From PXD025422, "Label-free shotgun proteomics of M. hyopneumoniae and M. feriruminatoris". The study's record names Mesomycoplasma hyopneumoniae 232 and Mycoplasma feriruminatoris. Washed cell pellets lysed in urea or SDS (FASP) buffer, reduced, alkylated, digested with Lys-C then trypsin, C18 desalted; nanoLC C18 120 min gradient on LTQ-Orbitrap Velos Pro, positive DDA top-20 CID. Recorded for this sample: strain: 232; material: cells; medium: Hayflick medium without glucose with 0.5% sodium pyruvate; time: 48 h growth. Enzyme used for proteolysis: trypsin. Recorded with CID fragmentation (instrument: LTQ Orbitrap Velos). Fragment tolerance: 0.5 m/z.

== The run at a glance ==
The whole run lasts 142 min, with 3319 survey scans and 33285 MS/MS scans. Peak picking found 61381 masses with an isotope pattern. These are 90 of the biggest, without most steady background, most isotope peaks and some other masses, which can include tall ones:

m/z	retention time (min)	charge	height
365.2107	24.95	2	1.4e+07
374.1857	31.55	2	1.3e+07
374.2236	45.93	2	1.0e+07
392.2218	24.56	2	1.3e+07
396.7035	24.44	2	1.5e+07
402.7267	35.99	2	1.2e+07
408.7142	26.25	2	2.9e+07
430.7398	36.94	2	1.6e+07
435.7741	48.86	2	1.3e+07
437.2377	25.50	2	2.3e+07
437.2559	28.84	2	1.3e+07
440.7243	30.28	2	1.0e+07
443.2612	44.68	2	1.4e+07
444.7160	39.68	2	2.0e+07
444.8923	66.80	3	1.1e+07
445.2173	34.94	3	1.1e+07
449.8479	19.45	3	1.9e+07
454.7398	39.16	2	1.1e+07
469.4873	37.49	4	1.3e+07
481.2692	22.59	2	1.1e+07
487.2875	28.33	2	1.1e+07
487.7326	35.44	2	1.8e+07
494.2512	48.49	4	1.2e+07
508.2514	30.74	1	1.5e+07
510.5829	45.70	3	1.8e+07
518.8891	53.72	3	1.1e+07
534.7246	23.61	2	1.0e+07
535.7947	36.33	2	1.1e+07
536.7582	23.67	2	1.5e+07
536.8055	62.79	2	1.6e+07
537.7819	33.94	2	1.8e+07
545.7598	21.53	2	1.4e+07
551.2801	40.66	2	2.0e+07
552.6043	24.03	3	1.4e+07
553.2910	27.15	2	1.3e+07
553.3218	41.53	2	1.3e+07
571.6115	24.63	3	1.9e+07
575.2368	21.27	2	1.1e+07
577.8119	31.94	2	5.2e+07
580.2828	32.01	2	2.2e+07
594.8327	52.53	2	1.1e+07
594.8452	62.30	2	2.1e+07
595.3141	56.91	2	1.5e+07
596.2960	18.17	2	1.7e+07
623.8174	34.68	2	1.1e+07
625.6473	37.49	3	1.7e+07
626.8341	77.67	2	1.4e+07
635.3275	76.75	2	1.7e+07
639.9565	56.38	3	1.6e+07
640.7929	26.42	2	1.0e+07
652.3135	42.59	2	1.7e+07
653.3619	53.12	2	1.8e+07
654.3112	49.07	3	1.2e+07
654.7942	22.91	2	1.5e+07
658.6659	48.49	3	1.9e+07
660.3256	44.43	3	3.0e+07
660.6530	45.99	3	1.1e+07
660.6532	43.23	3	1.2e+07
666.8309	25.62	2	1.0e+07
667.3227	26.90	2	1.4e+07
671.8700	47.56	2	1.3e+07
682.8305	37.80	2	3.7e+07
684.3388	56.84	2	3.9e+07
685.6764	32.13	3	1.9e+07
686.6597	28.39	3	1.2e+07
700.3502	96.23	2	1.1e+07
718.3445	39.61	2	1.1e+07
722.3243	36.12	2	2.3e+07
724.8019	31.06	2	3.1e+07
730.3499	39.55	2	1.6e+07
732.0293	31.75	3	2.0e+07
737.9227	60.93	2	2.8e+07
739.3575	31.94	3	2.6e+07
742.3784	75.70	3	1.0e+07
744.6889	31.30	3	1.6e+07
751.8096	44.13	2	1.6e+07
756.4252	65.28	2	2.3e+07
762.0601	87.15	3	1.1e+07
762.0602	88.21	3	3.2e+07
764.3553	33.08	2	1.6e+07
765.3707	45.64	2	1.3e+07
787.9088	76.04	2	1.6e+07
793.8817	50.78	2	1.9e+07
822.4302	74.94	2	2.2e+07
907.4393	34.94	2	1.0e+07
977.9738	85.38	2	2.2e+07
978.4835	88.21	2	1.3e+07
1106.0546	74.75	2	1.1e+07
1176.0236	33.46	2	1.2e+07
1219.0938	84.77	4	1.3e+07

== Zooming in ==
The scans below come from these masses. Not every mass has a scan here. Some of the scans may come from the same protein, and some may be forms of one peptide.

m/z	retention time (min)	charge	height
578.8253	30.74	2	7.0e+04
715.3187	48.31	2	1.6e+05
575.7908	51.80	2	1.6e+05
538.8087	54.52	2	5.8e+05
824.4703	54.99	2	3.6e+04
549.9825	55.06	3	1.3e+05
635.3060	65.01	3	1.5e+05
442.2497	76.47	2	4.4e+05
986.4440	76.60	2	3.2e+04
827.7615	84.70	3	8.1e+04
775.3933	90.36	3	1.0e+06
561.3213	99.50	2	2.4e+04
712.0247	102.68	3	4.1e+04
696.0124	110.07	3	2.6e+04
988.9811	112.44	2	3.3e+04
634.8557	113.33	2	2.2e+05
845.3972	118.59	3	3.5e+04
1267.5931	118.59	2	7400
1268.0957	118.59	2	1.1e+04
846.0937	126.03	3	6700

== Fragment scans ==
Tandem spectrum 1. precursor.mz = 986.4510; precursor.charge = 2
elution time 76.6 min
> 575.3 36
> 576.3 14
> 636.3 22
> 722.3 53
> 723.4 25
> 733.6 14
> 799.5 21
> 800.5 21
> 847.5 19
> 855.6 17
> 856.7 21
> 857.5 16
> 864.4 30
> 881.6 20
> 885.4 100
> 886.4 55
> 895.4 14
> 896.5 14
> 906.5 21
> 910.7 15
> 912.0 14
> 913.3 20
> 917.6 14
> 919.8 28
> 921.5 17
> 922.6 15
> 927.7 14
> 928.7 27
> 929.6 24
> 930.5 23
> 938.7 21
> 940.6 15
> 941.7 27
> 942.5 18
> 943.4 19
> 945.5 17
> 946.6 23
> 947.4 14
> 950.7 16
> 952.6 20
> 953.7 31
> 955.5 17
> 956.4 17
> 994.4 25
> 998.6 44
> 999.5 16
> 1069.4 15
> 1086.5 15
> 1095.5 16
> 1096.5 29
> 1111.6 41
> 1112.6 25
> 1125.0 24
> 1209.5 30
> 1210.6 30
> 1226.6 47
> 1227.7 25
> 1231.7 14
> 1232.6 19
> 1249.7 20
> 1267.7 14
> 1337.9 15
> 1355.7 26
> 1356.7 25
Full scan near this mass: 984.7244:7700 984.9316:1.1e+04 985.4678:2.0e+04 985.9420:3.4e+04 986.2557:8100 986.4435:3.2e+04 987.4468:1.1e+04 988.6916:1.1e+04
Possible peptides: {"DEENQEDILYFYQHK via the M+1 peak": 0.99}
Source protein: lipoate--protein ligase (FEF30_01705, A0ABD4SXF0, Mesomycoplasma hyopneumoniae)
Interpreted peaks:
575.3,y(4)
576.3,y(4) M+1
722.3,y(5)
723.4,y(5) M+1
799.5,y(12)++
885.4,y(6)
886.4,y(6) M+1
928.7,y(14)++
998.6,y(7)
999.5,y(7) M+1
1069.4,b(9)-NH3
1086.5,b(9)
1111.6,y(8)
1112.6,y(8) M+1
1226.6,y(9)
1227.7,y(9) M+1
1249.7,b(10)
1355.7,y(10)
1356.7,y(10) M+1

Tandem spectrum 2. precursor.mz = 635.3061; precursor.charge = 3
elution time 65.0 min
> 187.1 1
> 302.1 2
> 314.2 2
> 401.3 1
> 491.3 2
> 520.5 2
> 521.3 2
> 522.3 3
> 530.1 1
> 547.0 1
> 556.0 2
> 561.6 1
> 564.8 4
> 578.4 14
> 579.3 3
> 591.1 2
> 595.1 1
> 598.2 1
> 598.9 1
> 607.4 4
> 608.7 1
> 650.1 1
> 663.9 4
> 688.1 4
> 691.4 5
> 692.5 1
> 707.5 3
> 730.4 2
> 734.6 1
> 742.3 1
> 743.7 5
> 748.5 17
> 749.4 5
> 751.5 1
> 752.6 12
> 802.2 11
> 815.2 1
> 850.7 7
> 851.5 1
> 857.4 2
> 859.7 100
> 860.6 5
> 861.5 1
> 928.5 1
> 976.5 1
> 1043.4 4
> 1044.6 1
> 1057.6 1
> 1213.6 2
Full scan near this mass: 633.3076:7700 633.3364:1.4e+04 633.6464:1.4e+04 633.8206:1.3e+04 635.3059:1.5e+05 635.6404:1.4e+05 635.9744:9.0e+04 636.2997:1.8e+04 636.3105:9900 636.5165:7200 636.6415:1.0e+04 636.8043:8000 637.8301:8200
Possible peptides: {"SVDVENHFDIGISNTEK": 0.99}
Source protein: lipoate--protein ligase (FEF30_01705, A0ABD4SXF0, Mesomycoplasma hyopneumoniae)
Interpreted peaks:
522.3,b(9)++
578.4,y(5)
579.3,y(5) M+1
607.4,b(11)++
663.9,b(12)++
688.1,y(12)++
691.4,y(6)
692.5,y(6) M+1
707.5,b(13)++
748.5,y(7)
749.4,y(7) M+1
752.6,y(13)++
802.2,y(14)++
859.7,y(15)++
928.5,b(8)
976.5,y(9)
1043.4,b(9)
1044.6,b(9) M+1
1213.6,b(11)

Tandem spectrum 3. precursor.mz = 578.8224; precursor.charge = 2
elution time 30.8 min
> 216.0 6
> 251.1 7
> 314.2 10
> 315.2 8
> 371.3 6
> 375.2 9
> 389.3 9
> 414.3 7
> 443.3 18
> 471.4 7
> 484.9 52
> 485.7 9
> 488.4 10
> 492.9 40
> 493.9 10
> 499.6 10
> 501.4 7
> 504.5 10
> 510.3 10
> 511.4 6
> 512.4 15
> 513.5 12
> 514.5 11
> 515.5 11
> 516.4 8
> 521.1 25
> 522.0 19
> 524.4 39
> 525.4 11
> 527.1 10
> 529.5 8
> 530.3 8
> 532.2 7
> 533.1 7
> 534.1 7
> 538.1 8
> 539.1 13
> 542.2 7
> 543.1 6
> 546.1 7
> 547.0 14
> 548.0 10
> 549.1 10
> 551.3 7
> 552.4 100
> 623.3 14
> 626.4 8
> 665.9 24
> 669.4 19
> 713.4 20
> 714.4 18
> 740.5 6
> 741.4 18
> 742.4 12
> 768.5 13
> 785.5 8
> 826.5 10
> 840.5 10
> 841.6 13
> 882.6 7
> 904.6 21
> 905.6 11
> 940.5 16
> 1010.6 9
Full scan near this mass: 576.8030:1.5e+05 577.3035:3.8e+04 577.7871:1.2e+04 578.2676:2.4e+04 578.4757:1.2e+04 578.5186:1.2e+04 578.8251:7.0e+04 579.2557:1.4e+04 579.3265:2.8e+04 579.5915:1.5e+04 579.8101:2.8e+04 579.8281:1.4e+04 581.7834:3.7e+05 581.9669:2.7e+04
Possible peptides: {"GRNDLIVNGAK": 0.90}
Source protein: lipoate--protein ligase (FEF30_01705, A0ABD4SXF0, Mesomycoplasma hyopneumoniae)
Interpreted peaks:
371.3,y(4)-H2O
389.3,y(4)
443.3,b(4)
471.4,y(5)-NH3
488.4,y(5)
669.4,b(6)
740.5,a(7)
768.5,b(7)
882.6,b(8)
1010.6,b(10)

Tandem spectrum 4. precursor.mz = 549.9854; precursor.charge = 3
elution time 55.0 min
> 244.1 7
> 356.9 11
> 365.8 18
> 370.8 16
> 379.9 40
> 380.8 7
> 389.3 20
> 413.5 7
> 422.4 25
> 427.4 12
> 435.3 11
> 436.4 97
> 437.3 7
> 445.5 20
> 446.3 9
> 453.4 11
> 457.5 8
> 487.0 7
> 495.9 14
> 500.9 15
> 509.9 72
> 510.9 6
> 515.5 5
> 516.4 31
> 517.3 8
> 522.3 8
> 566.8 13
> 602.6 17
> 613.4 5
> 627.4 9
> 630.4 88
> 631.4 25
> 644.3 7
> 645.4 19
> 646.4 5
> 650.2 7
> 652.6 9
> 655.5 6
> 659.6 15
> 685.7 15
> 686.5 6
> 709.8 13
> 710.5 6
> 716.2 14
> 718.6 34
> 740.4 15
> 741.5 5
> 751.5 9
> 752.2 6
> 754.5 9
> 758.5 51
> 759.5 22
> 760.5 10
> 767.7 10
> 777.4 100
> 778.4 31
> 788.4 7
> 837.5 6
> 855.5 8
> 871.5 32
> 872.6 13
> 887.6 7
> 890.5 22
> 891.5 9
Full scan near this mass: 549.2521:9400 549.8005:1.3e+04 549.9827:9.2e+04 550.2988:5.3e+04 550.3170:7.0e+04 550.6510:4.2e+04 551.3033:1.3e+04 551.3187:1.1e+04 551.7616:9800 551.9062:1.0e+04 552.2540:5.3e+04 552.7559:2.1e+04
Possible peptides: {"IVHHGTILFNANLAK": 0.99}
Source protein: lipoate--protein ligase (FEF30_01705, A0ABD4SXF0, Mesomycoplasma hyopneumoniae)
Interpreted peaks:
370.8,b(7)-H2O++
379.9,b(7)++
389.3,y(7)++
427.4,b(8)-H2O++ or y(4)-H2O
436.4,b(8)++
500.9,b(9)-H2O++
509.9,b(9)++
516.4,y(5)
517.3,y(5) M+1
566.8,b(10)++
602.6,b(11)++
613.4,y(6)-NH3
627.4,b(6)-H2O
630.4,y(6)
631.4,y(6) M+1
645.4,b(6)
646.4,b(6) M+1
659.6,b(12)++
716.2,b(13)++
718.6,y(13)++
740.4,b(7)-H2O
741.5,b(7)-H2O M+1
751.5,b(14)++
758.5,b(7)
759.5,b(7) M+1
777.4,y(7)
778.4,y(7) M+1
871.5,b(8)
872.6,b(8) M+1
890.5,y(8)
891.5,y(8) M+1

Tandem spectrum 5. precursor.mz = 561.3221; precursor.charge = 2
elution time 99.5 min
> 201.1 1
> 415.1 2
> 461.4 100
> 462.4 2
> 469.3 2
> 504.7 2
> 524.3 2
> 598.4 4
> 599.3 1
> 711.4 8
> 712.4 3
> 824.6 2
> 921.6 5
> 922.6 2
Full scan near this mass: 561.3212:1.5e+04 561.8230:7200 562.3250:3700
Possible peptides: {"LSPIIEFFR": 0.99}
Source protein: lipoate--protein ligase (FEF30_01705, A0ABD4SXF0, Mesomycoplasma hyopneumoniae)
Interpreted peaks:
201.1,b(2)
461.4,y(7)++
469.3,y(3)
598.4,y(4)
599.3,y(4) M+1
711.4,y(5)
712.4,y(5) M+1
921.6,y(7)
922.6,y(7) M+1

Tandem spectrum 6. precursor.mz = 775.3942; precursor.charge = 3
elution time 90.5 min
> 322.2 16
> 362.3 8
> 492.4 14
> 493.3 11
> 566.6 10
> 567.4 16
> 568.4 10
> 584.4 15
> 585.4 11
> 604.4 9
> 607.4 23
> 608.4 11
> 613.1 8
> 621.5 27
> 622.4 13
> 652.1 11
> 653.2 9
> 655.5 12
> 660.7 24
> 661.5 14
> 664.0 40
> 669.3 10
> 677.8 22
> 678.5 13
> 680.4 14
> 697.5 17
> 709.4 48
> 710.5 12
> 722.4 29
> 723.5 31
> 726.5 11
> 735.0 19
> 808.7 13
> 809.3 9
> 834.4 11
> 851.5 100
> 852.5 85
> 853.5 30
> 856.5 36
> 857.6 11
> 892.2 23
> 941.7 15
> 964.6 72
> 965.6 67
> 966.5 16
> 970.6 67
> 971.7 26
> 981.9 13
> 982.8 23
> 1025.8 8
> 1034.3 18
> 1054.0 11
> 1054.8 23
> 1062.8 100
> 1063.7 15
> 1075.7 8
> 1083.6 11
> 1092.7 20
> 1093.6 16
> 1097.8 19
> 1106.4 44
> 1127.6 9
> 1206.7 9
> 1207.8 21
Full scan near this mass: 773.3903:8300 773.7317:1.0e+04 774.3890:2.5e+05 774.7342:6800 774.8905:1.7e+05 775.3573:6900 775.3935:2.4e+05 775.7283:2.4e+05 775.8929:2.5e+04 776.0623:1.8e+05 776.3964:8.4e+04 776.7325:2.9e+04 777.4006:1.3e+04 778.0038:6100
Possible peptides: {"LSGGGAVYHDLGNINFSFISQK": 0.99}
Source protein: lipoate--protein ligase (FEF30_01705, A0ABD4SXF0, Mesomycoplasma hyopneumoniae)
Interpreted peaks:
362.3,y(3)
604.4,y(5)-H2O
621.5,b(13)++
677.8,b(14)++
709.4,y(6)
710.5,y(6) M+1
735.0,b(15)++
808.7,b(16)++
856.5,y(7)
857.6,y(7) M+1
892.2,y(15)++
941.7,y(16)++
970.6,y(8)
971.7,y(8) M+1
981.9,b(19)++
1034.3,y(19)++
1062.8,y(20)++
1083.6,y(9)
1106.4,y(21)++
1127.6,b(12)

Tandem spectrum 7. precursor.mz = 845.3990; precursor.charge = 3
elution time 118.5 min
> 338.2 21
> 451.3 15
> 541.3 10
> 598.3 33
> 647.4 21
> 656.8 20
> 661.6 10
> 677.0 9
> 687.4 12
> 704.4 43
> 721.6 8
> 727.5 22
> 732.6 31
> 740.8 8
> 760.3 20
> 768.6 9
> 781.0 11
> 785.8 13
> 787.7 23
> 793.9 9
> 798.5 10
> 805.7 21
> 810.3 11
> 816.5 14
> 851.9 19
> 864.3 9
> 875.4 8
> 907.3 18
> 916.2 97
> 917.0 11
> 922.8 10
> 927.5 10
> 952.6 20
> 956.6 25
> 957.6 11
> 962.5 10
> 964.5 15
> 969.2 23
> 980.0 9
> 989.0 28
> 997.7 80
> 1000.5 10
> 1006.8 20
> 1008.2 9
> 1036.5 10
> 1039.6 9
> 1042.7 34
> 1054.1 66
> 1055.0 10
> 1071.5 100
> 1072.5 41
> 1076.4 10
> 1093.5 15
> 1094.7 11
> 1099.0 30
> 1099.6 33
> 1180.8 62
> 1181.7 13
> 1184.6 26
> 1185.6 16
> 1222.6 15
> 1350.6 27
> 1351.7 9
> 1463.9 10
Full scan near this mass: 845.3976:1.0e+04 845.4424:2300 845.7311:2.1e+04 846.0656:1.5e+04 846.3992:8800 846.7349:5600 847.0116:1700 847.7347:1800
Possible peptides: {"VTNILYEMEEQIDDNEFIYR": 0.99}
Source protein: lipoate--protein ligase (FEF30_01705, A0ABD4SXF0, Mesomycoplasma hyopneumoniae)
Interpreted peaks:
338.2,y(2)
451.3,y(3)
541.3,b(5)
598.3,y(4)
656.8,y(10)++
687.4,b(6)-NH3
704.4,b(6)
721.6,y(11)++
727.5,y(5)
732.6,b(12)++
781.0,b(13)-H2O++
785.8,y(12)++
816.5,b(7)-NH3
851.9,y(13)++
916.2,y(14)++
956.6,y(7)
957.6,y(7) M+1
964.5,b(8)
969.2,b(16)++
997.7,y(15)++
1042.7,b(17)++
1054.1,y(16)++
1071.5,y(8)
1072.5,y(8) M+1
1093.5,b(9)
1094.7,b(9) M+1
1099.0,b(18)++
1180.8,b(19)++
1184.6,y(9)
1185.6,y(9) M+1
1222.6,b(10)
1350.6,b(11)
1351.7,b(11) M+1
1463.9,b(12)

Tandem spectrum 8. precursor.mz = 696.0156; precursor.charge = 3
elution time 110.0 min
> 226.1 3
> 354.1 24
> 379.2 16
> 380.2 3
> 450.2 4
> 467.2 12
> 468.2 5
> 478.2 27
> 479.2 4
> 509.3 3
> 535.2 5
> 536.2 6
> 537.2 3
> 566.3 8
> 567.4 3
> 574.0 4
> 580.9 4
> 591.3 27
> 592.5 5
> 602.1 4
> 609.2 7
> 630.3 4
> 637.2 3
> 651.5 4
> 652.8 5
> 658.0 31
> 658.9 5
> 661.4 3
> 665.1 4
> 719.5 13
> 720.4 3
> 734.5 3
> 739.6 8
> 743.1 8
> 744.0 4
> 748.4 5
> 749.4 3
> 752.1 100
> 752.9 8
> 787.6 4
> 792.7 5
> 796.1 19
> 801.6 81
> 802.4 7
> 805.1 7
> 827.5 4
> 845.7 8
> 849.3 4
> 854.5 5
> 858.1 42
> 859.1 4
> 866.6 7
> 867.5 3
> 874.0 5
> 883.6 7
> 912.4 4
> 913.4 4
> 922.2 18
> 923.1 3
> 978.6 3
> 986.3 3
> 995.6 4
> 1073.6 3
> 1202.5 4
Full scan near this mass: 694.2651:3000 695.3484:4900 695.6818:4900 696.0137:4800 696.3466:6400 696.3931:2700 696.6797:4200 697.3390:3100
Possible peptides: no confident match

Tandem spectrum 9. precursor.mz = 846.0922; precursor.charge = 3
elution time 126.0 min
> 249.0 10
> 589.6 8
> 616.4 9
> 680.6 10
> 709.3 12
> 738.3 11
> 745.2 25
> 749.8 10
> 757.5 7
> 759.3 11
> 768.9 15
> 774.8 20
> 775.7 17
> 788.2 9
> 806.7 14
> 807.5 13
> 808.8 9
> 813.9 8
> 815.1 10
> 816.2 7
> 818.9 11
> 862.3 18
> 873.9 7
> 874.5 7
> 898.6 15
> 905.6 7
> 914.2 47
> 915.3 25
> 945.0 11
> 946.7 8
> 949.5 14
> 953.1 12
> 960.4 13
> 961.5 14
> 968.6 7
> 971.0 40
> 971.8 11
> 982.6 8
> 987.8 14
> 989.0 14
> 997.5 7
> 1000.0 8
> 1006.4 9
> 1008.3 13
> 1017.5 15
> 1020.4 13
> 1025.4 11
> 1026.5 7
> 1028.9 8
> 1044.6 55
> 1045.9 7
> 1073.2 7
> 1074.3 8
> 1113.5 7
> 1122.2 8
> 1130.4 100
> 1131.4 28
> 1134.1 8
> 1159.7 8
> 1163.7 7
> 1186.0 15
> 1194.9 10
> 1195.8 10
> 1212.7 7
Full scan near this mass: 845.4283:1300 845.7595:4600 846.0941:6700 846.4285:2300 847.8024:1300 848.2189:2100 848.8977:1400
Possible peptides: {"FEGDFLSQRPIEEIEEILENK via the M+1 peak": 0.55, "FEGDFLSQ[Deamidated]RPIEEIEEILENK": 0.40}
Either deamidation, or the instrument picked a heavier isotope.
Source protein: lipoate--protein ligase (FEF30_01705, A0ABD4SXF0, Mesomycoplasma hyopneumoniae)
Interpreted peaks, taking the likeliest candidate:
249.0,a(2)
589.6,b(10)++
616.4,y(5)
709.3,b(6)
745.2,y(6)
774.8,b(13)++
806.7,y(13)++
874.5,y(7)
914.2,y(15)++
960.4,b(16)++
971.0,y(16)++
987.8,y(8)
1017.5,b(17)++
1130.4,y(19)++
1159.7,b(10)-H2O
1194.9,y(20)++ or b(20)++

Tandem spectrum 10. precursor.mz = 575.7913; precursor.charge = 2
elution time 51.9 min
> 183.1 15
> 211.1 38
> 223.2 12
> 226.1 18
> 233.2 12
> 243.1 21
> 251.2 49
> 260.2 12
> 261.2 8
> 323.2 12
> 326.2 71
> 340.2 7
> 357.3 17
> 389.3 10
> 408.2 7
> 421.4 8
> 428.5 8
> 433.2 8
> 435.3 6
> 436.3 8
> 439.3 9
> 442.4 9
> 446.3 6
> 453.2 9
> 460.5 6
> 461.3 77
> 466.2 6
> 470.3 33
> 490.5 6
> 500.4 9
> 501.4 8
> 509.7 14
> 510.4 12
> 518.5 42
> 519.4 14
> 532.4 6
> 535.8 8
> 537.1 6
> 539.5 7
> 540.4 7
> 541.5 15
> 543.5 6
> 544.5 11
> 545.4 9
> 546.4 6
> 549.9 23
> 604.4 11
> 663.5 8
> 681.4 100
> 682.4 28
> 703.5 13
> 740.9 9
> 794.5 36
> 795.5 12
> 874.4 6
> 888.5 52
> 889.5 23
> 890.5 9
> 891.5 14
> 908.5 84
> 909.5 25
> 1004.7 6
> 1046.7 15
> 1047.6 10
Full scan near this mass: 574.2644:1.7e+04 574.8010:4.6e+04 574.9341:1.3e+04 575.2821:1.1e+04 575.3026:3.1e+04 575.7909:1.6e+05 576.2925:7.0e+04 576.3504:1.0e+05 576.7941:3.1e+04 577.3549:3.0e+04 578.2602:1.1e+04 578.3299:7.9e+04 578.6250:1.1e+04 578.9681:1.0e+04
Possible peptides: {"NQNIYEEIK": 0.99}
Source protein: lipoate--protein ligase (FEF30_01705, A0ABD4SXF0, Mesomycoplasma hyopneumoniae)
Interpreted peaks:
226.1,b(2)-NH3
243.1,b(2)
260.2,y(2)
340.2,b(3)-NH3
357.3,b(3)
389.3,y(3)
453.2,b(4)-NH3
470.3,b(4)
518.5,y(4)
519.4,y(4) M+1
681.4,y(5)
682.4,y(5) M+1
794.5,y(6)
795.5,y(6) M+1
874.4,b(7)-NH3
891.5,b(7)
908.5,y(7)
909.5,y(7) M+1
1004.7,b(8)

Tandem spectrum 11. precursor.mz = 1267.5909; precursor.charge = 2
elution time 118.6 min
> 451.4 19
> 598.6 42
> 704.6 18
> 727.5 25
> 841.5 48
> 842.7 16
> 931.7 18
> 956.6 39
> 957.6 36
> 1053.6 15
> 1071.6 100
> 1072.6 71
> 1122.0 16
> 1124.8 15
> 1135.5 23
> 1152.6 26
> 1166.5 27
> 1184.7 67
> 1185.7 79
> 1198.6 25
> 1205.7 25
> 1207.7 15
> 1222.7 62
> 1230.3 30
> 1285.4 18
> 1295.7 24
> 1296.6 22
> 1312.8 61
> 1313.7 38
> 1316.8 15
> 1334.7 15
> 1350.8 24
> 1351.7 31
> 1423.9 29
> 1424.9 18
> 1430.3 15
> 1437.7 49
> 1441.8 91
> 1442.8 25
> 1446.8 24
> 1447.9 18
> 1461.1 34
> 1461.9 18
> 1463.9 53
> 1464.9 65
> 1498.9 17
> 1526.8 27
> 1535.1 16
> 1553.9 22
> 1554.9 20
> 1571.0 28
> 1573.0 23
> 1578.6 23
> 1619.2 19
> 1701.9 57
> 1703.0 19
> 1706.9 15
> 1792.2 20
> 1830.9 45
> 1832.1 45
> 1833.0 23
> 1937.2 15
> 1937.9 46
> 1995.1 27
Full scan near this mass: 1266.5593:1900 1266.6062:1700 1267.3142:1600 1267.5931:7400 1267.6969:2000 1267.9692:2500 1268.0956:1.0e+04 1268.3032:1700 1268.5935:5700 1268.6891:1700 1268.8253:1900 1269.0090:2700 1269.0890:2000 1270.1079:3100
The same neutral mass as scan 7, in a different charge state and at about the same time. Shared peaks include that scan's b(11), b(12), y(3), y(4), y(5), y(7), y(8) and y(9).
Possible peptides: {"VTNILYEMEEQIDDNEFIYR": 0.99}
Source protein: lipoate--protein ligase (FEF30_01705, A0ABD4SXF0, Mesomycoplasma hyopneumoniae)
Interpreted peaks:
451.4,y(3)
598.6,y(4)
704.6,b(6)
727.5,y(5)
841.5,y(6)
842.7,y(6) M+1
956.6,y(7)
1053.6,y(8)-H2O
1071.6,y(8)
1072.6,y(8) M+1
1184.7,y(9)
1205.7,b(10)-NH3
1222.7,b(10)
1295.7,y(10)-NH3
1296.6,y(10)-NH3 M+1
1312.8,y(10)
1313.7,y(10) M+1
1350.8,b(11)
1441.8,y(11)
1442.8,y(11) M+1
1446.8,b(12)-NH3
1447.9,b(12)-NH3 M+1
1463.9,b(12)
1553.9,y(12)-NH3
1554.9,y(12)-NH3 M+1
1571.0,y(12)
1701.9,y(13)
1703.0,y(13) M+1
1830.9,y(14)
1832.1,y(14) M+1

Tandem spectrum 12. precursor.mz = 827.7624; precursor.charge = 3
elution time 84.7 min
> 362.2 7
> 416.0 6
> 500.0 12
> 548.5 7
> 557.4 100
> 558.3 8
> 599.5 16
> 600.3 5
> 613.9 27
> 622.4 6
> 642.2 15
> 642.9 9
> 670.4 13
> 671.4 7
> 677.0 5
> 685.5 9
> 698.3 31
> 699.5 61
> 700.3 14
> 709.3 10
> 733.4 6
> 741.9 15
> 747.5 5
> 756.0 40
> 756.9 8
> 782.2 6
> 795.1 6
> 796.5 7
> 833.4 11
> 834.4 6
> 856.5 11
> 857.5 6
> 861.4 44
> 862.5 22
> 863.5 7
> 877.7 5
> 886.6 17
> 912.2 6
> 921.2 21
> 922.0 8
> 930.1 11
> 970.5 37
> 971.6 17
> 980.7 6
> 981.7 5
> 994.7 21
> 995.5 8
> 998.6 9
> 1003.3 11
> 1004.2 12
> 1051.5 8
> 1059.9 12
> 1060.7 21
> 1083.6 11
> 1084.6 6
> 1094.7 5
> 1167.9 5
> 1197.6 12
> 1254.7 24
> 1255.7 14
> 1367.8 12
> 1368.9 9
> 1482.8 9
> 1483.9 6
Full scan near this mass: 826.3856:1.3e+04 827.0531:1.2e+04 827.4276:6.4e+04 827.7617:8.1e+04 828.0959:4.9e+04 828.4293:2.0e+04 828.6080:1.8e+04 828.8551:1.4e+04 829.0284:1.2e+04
Possible peptides: {"RLSGGGAVYHDLGNINFSFISQK via the M+1 peak": 0.99}
Source protein: lipoate--protein ligase (FEF30_01705, A0ABD4SXF0, Mesomycoplasma hyopneumoniae)
Interpreted peaks:
362.2,y(3)
500.0,b(10)++
557.4,b(11)++
599.5,y(10)++ or b(7)
613.9,b(12)++
622.4,y(5)
642.2,b(13)++
670.4,a(8)
698.3,b(8)
699.5,b(14)++
709.3,y(6)
741.9,y(13)++
756.0,b(15)++
833.4,a(9)
856.5,y(7)
857.5,y(7) M+1
861.4,b(9)
862.5,b(9) M+1
877.7,b(17)-H2O++
886.6,b(17)++
921.2,b(18)-H2O++
930.1,b(18)++
970.5,y(8)
971.6,y(8) M+1
994.7,b(19)-H2O++
998.6,b(10)
1003.3,b(19)++
1059.9,b(20)++
1083.6,y(9)
1084.6,y(9) M+1
1094.7,b(21)-H2O++
1167.9,b(22)++
1197.6,y(10)
1254.7,y(11)
1255.7,y(11) M+1
1367.8,y(12)
1368.9,y(12) M+1
1482.8,y(13)
1483.9,y(13) M+1

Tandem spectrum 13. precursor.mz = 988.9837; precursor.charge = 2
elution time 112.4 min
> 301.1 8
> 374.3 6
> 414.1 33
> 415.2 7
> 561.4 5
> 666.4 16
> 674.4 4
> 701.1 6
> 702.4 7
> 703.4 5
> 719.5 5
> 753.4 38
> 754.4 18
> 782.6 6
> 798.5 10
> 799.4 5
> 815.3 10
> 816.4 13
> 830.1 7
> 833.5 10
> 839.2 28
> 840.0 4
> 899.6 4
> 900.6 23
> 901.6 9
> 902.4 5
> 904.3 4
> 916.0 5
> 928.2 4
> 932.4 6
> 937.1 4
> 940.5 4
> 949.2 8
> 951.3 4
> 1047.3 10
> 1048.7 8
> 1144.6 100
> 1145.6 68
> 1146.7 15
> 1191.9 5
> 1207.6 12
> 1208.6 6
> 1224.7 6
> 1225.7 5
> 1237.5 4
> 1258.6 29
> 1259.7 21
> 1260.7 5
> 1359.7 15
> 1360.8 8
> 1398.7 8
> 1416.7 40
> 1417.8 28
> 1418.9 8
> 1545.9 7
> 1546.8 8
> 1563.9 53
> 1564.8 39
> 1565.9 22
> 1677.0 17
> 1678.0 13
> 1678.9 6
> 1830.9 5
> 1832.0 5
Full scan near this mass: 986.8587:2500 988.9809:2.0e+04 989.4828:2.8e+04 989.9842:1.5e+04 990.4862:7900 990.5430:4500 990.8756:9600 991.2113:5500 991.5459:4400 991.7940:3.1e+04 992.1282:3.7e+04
Possible peptides: {"NWIFGTNPFFSYENIK": 0.99}
Source protein: lipoate--protein ligase (FEF30_01705, A0ABD4SXF0, Mesomycoplasma hyopneumoniae)
Interpreted peaks:
301.1,b(2)
374.3,y(3)
414.1,b(3)
415.2,b(3) M+1
561.4,b(4)
666.4,y(5)
702.4,b(6)-NH3
719.5,b(6)
753.4,y(6)
754.4,y(6) M+1
782.6,y(13)++
815.3,b(7)-H2O
816.4,b(7)-NH3
830.1,y(14)-H2O++
833.5,b(7)
839.2,y(14)++
900.6,y(7)
901.6,y(7) M+1
1047.3,y(8)
1144.6,y(9)
1145.6,y(9) M+1
1207.6,b(10)-NH3
1208.6,b(10)-NH3 M+1
1224.7,b(10)
1225.7,b(10) M+1
1258.6,y(10)
1259.7,y(10) M+1
1359.7,y(11)
1360.8,y(11) M+1
1398.7,y(12)-H2O
1416.7,y(12)
1417.8,y(12) M+1
1545.9,y(13)-H2O
1546.8,y(13)-NH3
1563.9,y(13)
1564.8,y(13) M+1
1677.0,y(14)
1678.0,y(14) M+1
1830.9,b(15)
1832.0,b(15) M+1

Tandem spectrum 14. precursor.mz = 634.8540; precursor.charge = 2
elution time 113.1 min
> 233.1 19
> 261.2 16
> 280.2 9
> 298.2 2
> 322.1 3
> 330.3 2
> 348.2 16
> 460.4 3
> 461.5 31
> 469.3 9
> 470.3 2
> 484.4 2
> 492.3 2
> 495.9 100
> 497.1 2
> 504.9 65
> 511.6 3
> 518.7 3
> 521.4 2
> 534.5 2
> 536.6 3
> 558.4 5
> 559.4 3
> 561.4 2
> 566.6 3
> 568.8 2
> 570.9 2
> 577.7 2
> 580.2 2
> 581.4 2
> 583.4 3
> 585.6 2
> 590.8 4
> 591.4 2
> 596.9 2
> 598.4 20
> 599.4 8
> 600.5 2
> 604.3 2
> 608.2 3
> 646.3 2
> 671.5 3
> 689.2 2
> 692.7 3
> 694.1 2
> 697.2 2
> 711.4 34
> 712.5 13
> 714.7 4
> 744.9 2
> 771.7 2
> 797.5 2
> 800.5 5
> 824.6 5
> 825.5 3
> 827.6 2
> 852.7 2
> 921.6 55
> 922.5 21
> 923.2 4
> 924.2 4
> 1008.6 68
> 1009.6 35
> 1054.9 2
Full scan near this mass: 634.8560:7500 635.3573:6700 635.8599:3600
Relative to scan 5, this peptide measures about 147.06 Da heavier. The peaks in common include that scan's y(3), y(4), y(5), y(7) and y(7)++. Moved by the same mass: that scan's b(2) to 348.2 (b(3) here).
Possible peptides: {"FLSPIIEFFR": 0.98}
Source protein: lipoate--protein ligase (FEF30_01705, A0ABD4SXF0, Mesomycoplasma hyopneumoniae)
Interpreted peaks:
233.1,a(2)
261.2,b(2)
322.1,y(2)
330.3,b(3)-H2O
348.2,b(3)
461.5,y(7)++
469.3,y(3)
470.3,y(3) M+1
495.9,y(8)-H2O++
504.9,y(8)++
558.4,b(5)
581.4,y(4)-NH3
598.4,y(4)
599.4,y(4) M+1
671.5,b(6)
711.4,y(5)
712.5,y(5) M+1
800.5,b(7)
824.6,y(6)
825.5,y(6) M+1
921.6,y(7)
922.5,y(7) M+1
1008.6,y(8)
1009.6,y(8) M+1

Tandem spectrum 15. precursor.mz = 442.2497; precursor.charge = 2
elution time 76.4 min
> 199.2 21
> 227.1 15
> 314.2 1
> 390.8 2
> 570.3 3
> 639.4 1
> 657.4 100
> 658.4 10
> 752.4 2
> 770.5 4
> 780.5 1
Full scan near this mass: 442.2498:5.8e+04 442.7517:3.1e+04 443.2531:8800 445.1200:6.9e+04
Possible peptides: {"LISFFEK": 0.98}
Source protein: lipoate--protein ligase (FEF30_01705, A0ABD4SXF0, Mesomycoplasma hyopneumoniae)
Interpreted peaks:
199.2,a(2)
227.1,b(2)
314.2,b(3)
570.3,y(4)
639.4,y(5)-H2O
657.4,y(5)
658.4,y(5) M+1
752.4,y(6)-H2O
770.5,y(6)

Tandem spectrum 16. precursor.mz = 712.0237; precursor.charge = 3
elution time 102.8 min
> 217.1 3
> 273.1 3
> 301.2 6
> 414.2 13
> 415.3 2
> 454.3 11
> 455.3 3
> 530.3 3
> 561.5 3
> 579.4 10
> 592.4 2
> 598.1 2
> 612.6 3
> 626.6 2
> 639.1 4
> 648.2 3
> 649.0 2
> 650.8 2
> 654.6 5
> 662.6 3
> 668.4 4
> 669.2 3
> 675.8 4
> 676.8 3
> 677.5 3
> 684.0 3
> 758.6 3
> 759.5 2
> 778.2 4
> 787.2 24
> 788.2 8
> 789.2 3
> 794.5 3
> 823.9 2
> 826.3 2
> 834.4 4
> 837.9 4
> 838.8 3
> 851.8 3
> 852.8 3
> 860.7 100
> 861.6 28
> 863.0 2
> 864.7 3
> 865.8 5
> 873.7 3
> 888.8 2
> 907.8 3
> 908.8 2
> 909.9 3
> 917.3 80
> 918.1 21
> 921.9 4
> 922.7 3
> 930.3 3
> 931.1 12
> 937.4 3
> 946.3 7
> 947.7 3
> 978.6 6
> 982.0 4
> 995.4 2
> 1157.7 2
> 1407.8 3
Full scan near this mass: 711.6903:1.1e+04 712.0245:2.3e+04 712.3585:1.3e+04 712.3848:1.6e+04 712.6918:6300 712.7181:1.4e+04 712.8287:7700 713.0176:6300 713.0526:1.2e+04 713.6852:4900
Possible peptides: {"NWIFGTNPFFSYENIKR via the M+1 peak": 0.85, "NWIFGTN[Deamidated]PFFSYENIKR": 0.15}
Either deamidation, or the instrument picked a heavier isotope.
Source protein: lipoate--protein ligase (FEF30_01705, A0ABD4SXF0, Mesomycoplasma hyopneumoniae)
Interpreted peaks, taking the likeliest candidate:
273.1,a(2)
301.2,b(2)
414.2,b(3)
415.3,b(3) M+1
650.8,y(10)++
758.6,y(12)++
787.2,y(13)++
860.7,y(14)++
917.3,y(15)++

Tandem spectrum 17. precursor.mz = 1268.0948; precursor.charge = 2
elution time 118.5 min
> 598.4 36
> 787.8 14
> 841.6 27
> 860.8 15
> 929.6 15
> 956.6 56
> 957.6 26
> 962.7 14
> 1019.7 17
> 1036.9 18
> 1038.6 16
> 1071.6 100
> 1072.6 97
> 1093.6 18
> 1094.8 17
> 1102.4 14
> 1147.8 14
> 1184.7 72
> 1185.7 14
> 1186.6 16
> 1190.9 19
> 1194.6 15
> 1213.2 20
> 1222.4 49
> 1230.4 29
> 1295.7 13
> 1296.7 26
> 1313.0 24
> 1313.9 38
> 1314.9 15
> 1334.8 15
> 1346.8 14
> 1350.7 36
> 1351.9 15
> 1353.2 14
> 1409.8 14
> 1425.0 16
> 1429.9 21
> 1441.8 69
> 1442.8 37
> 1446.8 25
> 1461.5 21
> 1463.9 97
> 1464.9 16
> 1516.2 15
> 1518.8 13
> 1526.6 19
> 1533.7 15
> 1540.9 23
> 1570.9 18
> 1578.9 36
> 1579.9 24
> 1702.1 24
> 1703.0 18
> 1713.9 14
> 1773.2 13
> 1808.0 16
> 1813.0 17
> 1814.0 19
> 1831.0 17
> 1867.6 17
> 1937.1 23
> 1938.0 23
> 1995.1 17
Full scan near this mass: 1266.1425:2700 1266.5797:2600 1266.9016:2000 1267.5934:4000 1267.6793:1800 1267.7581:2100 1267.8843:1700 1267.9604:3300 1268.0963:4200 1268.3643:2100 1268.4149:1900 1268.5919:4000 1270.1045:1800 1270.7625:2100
Possible peptides: {"VTNILYEMEEQIDDNEFIYR via the M+1 peak": 0.98}
Source protein: lipoate--protein ligase (FEF30_01705, A0ABD4SXF0, Mesomycoplasma hyopneumoniae)
Interpreted peaks:
598.4,y(4)
841.6,y(6)
956.6,y(7)
957.6,y(7) M+1
1071.6,y(8)
1093.6,b(9)
1184.7,y(9)
1185.7,y(9) M+1
1295.7,y(10)-NH3
1350.7,b(11)
1351.9,b(11) M+1
1441.8,y(11)
1442.8,y(11) M+1
1446.8,b(12)-NH3
1463.9,b(12)
1464.9,b(12) M+1
1570.9,y(12)
1578.9,b(13)
1579.9,b(13) M+1
1808.0,b(15)
1831.0,y(14)

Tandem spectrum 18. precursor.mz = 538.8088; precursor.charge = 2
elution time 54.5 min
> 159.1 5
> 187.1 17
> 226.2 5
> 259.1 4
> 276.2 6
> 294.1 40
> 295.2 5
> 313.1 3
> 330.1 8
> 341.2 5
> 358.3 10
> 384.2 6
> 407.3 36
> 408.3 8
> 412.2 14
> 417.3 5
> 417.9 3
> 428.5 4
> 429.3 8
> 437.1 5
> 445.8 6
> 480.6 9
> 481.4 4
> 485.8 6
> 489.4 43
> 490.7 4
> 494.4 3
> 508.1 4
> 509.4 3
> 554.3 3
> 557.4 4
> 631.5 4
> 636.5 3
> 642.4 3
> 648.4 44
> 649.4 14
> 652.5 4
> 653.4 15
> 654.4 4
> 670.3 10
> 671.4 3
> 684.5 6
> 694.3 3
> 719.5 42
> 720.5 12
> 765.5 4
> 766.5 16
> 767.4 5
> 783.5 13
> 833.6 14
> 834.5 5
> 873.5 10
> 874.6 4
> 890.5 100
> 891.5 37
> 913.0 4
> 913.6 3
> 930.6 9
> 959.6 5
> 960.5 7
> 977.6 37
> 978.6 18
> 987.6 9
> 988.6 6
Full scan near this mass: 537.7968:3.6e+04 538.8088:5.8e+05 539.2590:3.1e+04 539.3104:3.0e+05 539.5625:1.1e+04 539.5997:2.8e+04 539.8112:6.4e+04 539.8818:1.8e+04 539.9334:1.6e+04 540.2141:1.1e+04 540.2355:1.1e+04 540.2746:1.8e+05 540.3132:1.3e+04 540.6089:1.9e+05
Possible peptides: {"VSGNAQIIFK": 0.99}
Source protein: lipoate--protein ligase (FEF30_01705, A0ABD4SXF0, Mesomycoplasma hyopneumoniae)
Interpreted peaks:
159.1,a(2)
187.1,b(2)
226.2,b(3)-H2O
276.2,y(2)-H2O
294.1,y(2)
330.1,a(4)
341.2,b(4)-NH3
358.3,b(4)
407.3,y(3)
408.3,y(3) M+1
412.2,b(5)-NH3
417.3,y(7)++
429.3,b(5)
445.8,y(8)++
489.4,y(9)++
557.4,b(6)
642.4,a(7)
648.4,y(5)
649.4,y(5) M+1
653.4,b(7)-NH3
654.4,b(7)-NH3 M+1
670.3,b(7)
671.4,b(7) M+1
719.5,y(6)
720.5,y(6) M+1
765.5,b(8)-H2O
766.5,b(8)-NH3
767.4,b(8)-NH3 M+1
783.5,b(8)
833.6,y(7)
834.5,y(7) M+1
873.5,y(8)-NH3
874.6,y(8)-NH3 M+1
890.5,y(8)
891.5,y(8) M+1
930.6,b(9)
959.6,y(9)-H2O
960.5,y(9)-NH3
977.6,y(9)
978.6,y(9) M+1

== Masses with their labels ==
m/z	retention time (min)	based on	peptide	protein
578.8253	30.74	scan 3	GRNDLIVNGAK	lipoate--protein ligase (A0ABD4SXF0)
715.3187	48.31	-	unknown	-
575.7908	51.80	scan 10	NQNIYEEIK	lipoate--protein ligase (A0ABD4SXF0)
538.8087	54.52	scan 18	VSGNAQIIFK	lipoate--protein ligase (A0ABD4SXF0)
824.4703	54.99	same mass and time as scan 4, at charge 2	IVHHGTILFNANLAK	lipoate--protein ligase (A0ABD4SXF0)
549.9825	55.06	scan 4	IVHHGTILFNANLAK	lipoate--protein ligase (A0ABD4SXF0)
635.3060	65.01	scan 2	SVDVENHFDIGISNTEK	lipoate--protein ligase (A0ABD4SXF0)
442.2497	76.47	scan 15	LISFFEK	lipoate--protein ligase (A0ABD4SXF0)
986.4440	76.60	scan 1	DEENQEDILYFYQHK via the M+1 peak	lipoate--protein ligase (A0ABD4SXF0)
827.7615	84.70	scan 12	RLSGGGAVYHDLGNINFSFISQK via the M+1 peak	lipoate--protein ligase (A0ABD4SXF0)
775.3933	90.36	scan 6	LSGGGAVYHDLGNINFSFISQK	lipoate--protein ligase (A0ABD4SXF0)
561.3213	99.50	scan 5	LSPIIEFFR	lipoate--protein ligase (A0ABD4SXF0)
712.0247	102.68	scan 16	NWIFGTNPFFSYENIKR via the M+1 peak	lipoate--protein ligase (A0ABD4SXF0)
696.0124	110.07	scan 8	unknown	-
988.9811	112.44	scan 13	NWIFGTNPFFSYENIK	lipoate--protein ligase (A0ABD4SXF0)
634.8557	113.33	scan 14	FLSPIIEFFR	lipoate--protein ligase (A0ABD4SXF0)
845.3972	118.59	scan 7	VTNILYEMEEQIDDNEFIYR	lipoate--protein ligase (A0ABD4SXF0)
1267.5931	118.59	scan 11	VTNILYEMEEQIDDNEFIYR	lipoate--protein ligase (A0ABD4SXF0)
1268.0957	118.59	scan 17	VTNILYEMEEQIDDNEFIYR via the M+1 peak	lipoate--protein ligase (A0ABD4SXF0)
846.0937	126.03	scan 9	FEGDFLSQRPIEEIEEILENK via the M+1 peak (uncertain)	lipoate--protein ligase (A0ABD4SXF0)

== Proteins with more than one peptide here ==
- Scans 1, 2, 3, 4, 5, 6, 7, 9, 10, 11, 12, 13, 14, 15, 16, 17 and 18: 15 peptides of lipoate--protein ligase (FEF30_01705, A0ABD4SXF0, Mesomycoplasma hyopneumoniae). These scans cover residues 28-42, 50-58, 72-94, 102-111, 121-141, 144-158, 182-208, 214-230, 242-258 and 280-300 of its 336 residues.